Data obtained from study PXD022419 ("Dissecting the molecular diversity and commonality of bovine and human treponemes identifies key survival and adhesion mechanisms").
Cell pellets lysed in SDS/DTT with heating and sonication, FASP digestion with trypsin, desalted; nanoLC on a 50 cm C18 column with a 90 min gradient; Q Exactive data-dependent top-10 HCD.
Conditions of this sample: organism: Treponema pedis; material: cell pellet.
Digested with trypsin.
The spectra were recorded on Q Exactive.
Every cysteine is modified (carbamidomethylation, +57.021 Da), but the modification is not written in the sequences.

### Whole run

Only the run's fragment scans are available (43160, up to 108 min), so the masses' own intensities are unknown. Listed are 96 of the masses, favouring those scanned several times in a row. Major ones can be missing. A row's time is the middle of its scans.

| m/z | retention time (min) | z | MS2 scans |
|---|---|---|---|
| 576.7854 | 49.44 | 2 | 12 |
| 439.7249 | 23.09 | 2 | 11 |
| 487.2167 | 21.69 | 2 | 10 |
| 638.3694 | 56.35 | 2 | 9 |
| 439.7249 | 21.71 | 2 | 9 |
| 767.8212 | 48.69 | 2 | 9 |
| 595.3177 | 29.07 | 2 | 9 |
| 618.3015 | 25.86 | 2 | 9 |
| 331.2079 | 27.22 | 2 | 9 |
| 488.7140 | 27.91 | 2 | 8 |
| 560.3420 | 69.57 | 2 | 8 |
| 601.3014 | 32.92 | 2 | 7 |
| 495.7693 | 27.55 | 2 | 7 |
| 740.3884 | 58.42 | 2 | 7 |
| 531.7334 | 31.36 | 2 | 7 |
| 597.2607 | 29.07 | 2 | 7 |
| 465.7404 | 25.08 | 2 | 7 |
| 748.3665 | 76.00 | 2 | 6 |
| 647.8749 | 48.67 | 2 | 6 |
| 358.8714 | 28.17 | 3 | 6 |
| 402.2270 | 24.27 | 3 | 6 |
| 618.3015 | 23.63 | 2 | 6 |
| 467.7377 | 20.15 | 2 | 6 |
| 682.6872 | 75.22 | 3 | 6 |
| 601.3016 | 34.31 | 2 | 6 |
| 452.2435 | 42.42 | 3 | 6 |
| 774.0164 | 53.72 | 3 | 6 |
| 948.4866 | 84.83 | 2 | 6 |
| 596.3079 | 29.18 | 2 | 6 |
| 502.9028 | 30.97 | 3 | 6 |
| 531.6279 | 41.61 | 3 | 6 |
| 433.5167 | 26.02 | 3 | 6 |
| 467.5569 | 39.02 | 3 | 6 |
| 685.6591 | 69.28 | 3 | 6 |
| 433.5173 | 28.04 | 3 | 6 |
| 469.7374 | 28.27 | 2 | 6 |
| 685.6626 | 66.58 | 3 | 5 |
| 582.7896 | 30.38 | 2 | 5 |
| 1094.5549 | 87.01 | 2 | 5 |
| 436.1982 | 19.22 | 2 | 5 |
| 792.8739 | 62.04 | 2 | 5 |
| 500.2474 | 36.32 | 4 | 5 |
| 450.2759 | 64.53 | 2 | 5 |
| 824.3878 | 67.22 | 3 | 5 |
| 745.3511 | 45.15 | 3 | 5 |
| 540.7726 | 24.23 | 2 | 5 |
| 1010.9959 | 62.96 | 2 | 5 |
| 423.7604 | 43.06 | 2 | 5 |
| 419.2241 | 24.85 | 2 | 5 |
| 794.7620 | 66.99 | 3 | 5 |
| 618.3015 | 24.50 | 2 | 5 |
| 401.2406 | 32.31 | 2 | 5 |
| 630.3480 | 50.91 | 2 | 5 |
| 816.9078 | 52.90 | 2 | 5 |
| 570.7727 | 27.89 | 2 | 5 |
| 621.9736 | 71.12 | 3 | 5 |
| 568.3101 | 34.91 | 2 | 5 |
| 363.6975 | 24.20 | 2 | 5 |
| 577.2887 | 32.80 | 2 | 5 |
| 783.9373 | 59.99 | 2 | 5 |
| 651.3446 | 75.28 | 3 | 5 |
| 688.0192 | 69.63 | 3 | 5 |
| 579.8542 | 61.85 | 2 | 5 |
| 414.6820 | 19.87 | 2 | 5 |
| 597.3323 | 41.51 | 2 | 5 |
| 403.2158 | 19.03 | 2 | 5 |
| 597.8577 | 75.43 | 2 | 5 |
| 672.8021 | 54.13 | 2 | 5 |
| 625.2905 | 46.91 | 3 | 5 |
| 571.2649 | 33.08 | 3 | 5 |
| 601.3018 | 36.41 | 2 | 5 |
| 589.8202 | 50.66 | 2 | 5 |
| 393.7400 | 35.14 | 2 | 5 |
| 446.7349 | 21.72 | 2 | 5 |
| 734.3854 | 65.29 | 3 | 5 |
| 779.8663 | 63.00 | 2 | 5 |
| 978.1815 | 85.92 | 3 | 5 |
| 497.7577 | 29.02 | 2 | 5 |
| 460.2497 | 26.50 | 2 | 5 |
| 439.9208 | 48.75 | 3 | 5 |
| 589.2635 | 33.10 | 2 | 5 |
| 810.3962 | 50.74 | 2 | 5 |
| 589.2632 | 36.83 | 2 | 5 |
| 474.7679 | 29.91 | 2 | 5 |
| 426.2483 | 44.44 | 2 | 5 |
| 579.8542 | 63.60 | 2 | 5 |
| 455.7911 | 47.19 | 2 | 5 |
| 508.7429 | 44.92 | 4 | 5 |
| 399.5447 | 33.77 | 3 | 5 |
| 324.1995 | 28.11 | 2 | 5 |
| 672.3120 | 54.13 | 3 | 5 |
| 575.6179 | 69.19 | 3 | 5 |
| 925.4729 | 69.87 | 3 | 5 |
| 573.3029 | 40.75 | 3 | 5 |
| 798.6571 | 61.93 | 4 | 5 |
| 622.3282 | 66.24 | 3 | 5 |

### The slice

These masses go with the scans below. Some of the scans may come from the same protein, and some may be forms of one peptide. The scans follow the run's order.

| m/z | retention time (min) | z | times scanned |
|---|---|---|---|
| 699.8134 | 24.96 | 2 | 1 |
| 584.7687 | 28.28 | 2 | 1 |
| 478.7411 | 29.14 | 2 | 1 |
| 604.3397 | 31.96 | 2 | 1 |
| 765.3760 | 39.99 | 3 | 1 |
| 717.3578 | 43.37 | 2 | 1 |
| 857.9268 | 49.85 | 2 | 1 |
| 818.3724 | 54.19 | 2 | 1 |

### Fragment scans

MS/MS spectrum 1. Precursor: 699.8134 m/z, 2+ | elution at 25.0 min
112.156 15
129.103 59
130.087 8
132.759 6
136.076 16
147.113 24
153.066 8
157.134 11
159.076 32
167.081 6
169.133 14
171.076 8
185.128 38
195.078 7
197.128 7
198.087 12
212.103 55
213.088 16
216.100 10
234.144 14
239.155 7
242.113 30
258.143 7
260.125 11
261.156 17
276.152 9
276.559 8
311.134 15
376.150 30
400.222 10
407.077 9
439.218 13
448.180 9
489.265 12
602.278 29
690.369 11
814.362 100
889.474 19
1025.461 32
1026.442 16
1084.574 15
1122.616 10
Likeliest peptide: TGTNPNPDYYEK
How sure: 0.99
Interpreted peaks:
m/z 129.103: y1-H2O
m/z 130.087: y1-NH3
m/z 136.076: imm(Y)
m/z 147.113: y1
m/z 159.076: b2
m/z 242.113: b3-H2O
m/z 258.143: y2-H2O
m/z 260.125: b3
m/z 276.152: y2
m/z 376.150: internal-PDY
m/z 439.218: y3
m/z 602.278: y4
m/z 814.362: y6
m/z 1025.461: y8

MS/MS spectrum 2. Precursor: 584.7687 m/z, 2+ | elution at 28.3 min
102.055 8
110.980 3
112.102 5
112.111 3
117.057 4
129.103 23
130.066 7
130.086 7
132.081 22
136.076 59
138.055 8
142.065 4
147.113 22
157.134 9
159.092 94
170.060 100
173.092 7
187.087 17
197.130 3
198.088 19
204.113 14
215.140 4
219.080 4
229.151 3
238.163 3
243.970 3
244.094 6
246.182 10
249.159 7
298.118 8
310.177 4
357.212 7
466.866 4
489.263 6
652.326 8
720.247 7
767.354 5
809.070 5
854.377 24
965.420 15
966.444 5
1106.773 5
Likeliest peptide: WQSDYNEVK
How sure: 0.99
Interpreted peaks:
m/z 102.055: imm(E)
m/z 129.103: y1-H2O
m/z 130.086: y1-NH3
m/z 136.076: imm(Y)
m/z 147.113: y1
m/z 159.092: imm(W)
m/z 229.151: y2-NH3
m/z 244.094: internal-NE
m/z 246.182: y2
m/z 298.118: b2-NH3
m/z 357.212: y3-H2O
m/z 489.263: y4
m/z 652.326: y5
m/z 767.354: y6
m/z 854.377: y7
m/z 965.420: y8-NH3

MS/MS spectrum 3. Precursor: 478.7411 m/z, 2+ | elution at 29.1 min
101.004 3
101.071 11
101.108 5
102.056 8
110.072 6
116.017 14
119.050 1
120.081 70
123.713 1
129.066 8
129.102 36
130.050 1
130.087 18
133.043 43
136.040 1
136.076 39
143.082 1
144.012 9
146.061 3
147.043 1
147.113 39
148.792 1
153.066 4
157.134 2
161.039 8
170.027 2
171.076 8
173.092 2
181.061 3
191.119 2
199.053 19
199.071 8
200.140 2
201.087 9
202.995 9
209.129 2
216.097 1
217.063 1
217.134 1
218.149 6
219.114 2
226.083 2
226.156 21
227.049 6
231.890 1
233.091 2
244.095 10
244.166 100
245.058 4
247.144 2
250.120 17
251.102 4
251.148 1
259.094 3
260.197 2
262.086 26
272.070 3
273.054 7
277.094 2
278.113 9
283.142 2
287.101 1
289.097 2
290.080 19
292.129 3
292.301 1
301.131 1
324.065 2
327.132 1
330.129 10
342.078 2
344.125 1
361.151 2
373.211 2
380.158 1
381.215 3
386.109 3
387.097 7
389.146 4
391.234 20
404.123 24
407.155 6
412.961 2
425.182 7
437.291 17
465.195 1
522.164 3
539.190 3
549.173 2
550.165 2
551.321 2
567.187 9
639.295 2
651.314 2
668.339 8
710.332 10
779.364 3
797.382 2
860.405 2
Likeliest peptide: VFAEEYAK
How sure: 0.95
Interpreted peaks:
m/z 101.108: imm(K)
m/z 102.056: imm(E)
m/z 120.081: imm(F)
m/z 129.102: y1-H2O
m/z 130.087: y1-NH3
m/z 136.076: imm(Y)
m/z 147.113: y1
m/z 200.140: y2-H2O
m/z 218.149: y2
m/z 247.144: b2
m/z 330.129: internal-AEE
m/z 381.215: y3
m/z 639.295: y5
m/z 710.332: y6
Likely interfering peptide: CENYFPK (2+, m/z 479.21): y2 244.166, b2 290.080, y3 391.234, b3 404.123, b4 567.187, y5 668.339, y6 797.382

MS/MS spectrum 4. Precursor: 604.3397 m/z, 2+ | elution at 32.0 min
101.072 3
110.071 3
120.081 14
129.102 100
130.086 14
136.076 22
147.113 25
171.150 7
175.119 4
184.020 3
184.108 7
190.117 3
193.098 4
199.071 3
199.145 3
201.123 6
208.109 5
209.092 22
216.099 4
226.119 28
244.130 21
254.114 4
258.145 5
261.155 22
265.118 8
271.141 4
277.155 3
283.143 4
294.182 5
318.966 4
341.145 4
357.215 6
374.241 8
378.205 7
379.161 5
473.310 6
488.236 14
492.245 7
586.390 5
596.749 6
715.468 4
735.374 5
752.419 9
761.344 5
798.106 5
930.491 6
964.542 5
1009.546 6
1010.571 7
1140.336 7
Likeliest peptide: DKNTYLVLNK
How sure: 0.99
Interpreted peaks:
m/z 129.102: y1-H2O
m/z 130.086: y1-NH3
m/z 136.076: imm(Y)
m/z 147.113: y1
m/z 226.119: b2-H2O
m/z 244.130: b2
m/z 261.155: y2
m/z 341.145: b3-NH3
m/z 357.215: y3-NH3
m/z 374.241: y3
m/z 378.205: internal-TYL
m/z 379.161: internal-NTY
m/z 473.310: y4
m/z 492.245: internal-NTYL
m/z 586.390: y5
m/z 735.374: b6
m/z 930.491: b8-NH3
m/z 964.542: y8

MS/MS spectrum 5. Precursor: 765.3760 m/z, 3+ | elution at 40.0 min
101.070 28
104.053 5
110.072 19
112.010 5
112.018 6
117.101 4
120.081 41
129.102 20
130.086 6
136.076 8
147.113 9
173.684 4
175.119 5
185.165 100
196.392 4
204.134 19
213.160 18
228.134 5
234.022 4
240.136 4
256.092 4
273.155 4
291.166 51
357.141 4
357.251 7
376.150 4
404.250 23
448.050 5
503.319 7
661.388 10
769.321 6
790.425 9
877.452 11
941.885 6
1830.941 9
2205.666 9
Likeliest peptide: LVQGSAQHSSM[+15.9949]GSFAEGTVLSGK
How sure: 0.90
Interpreted peaks:
m/z 101.070: imm(Q)
m/z 104.053: imm(M)
m/z 110.072: imm(H)
m/z 120.081: imm(F)
m/z 129.102: y1-H2O
m/z 130.086: y1-NH3
m/z 147.113: y1
m/z 185.165: a2
m/z 204.134: y2
m/z 213.160: b2
m/z 228.134: internal-VQ
m/z 273.155: y3-H2O
m/z 291.166: y3
m/z 404.250: y4
m/z 503.319: y5
m/z 661.388: y7
m/z 790.425: y8

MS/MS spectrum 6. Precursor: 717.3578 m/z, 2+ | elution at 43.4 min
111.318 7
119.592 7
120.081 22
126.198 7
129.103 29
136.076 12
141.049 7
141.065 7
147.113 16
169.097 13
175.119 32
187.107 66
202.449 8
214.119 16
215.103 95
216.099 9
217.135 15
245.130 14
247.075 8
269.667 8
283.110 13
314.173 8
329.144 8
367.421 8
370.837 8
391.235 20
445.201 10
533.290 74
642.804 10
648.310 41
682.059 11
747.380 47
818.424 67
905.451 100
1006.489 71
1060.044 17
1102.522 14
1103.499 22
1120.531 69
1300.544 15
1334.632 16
Likeliest peptide: VDVNTSAVDMINR
How sure: 0.99
Interpreted peaks:
m/z 175.119: y1
m/z 187.107: a2
m/z 214.119: internal-VN
m/z 215.103: b2
m/z 216.099: internal-NT
m/z 217.135: internal-MI-CO
m/z 245.130: internal-MI
m/z 247.075: internal-DM
m/z 314.173: b3
m/z 329.144: internal-DVN
m/z 533.290: y4
m/z 648.310: y5
m/z 747.380: y6
m/z 818.424: y7
m/z 905.451: y8
m/z 1006.489: y9
m/z 1102.522: y10-H2O
m/z 1103.499: y10-NH3
m/z 1120.531: y10
m/z 1334.632: y12

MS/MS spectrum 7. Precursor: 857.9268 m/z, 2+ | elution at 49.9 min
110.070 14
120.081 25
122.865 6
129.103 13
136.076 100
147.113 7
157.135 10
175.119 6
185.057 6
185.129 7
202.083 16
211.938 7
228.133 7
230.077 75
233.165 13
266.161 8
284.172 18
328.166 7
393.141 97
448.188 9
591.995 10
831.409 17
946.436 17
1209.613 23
Likeliest peptide: NDYISFTLYNTVHK
How sure: 0.90
Interpreted peaks:
m/z 110.070: imm(H)
m/z 120.081: imm(F)
m/z 129.103: y1-H2O
m/z 136.076: imm(Y)
m/z 147.113: y1
m/z 202.083: a2
m/z 230.077: b2
m/z 266.161: y2-H2O
m/z 284.172: y2
m/z 393.141: b3

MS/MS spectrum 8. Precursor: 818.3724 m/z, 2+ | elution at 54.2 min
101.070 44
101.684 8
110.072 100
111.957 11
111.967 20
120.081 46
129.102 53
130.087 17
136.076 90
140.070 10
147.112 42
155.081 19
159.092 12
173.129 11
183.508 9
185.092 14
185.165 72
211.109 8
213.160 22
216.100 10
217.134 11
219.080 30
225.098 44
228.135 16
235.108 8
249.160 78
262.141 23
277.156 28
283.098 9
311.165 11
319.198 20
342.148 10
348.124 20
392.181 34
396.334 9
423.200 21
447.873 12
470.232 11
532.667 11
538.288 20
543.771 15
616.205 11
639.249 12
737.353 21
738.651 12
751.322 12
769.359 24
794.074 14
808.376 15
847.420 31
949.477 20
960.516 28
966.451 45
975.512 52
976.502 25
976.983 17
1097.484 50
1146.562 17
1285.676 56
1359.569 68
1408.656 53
Likeliest peptide: LYDFMNNAEYIDK
How sure: 0.99
Interpreted peaks:
m/z 120.081: imm(F)
m/z 129.102: y1-H2O
m/z 130.087: y1-NH3
m/z 136.076: imm(Y)
m/z 147.112: y1
m/z 249.160: a2
m/z 262.141: y2
m/z 277.156: b2
m/z 392.181: b3
m/z 538.288: y4
m/z 966.451: y8
m/z 1097.484: y9
m/z 1359.569: y11

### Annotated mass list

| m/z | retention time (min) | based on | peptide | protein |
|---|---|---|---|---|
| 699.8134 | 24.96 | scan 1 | TGTNPNPDYYEK | secA |
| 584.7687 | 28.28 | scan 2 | WQSDYNEVK | secA |
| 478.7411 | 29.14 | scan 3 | VFAEEYAK | secA |
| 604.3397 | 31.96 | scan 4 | DKNTYLVLNK | Uncharacterized protein (S5ZR98) |
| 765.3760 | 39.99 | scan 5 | LVQGSAQHSSM[+15.9949]GSFAEGTVLSGK | secA |
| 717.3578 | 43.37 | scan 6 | VDVNTSAVDMINR | Uncharacterized protein (S5ZR98) |
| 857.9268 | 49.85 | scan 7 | NDYISFTLYNTVHK | Uncharacterized protein (S5ZR98) |
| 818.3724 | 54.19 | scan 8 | LYDFMNNAEYIDK | Uncharacterized protein (S5ZR98) |

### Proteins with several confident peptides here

- Scans 1, 2, 3 and 5: 4 peptides of Protein translocase subunit SecA (secA, S6A909, Treponema pedis). These scans cover residues 534-562 and 857-879 of its 916 residues.
- Scans 4, 6, 7 and 8: 4 peptides of Uncharacterized protein (TPE_2740, S5ZR98, Treponema pedis). These scans cover residues 59-72, 149-158, 187-199 and 214-226 of its 226 residues.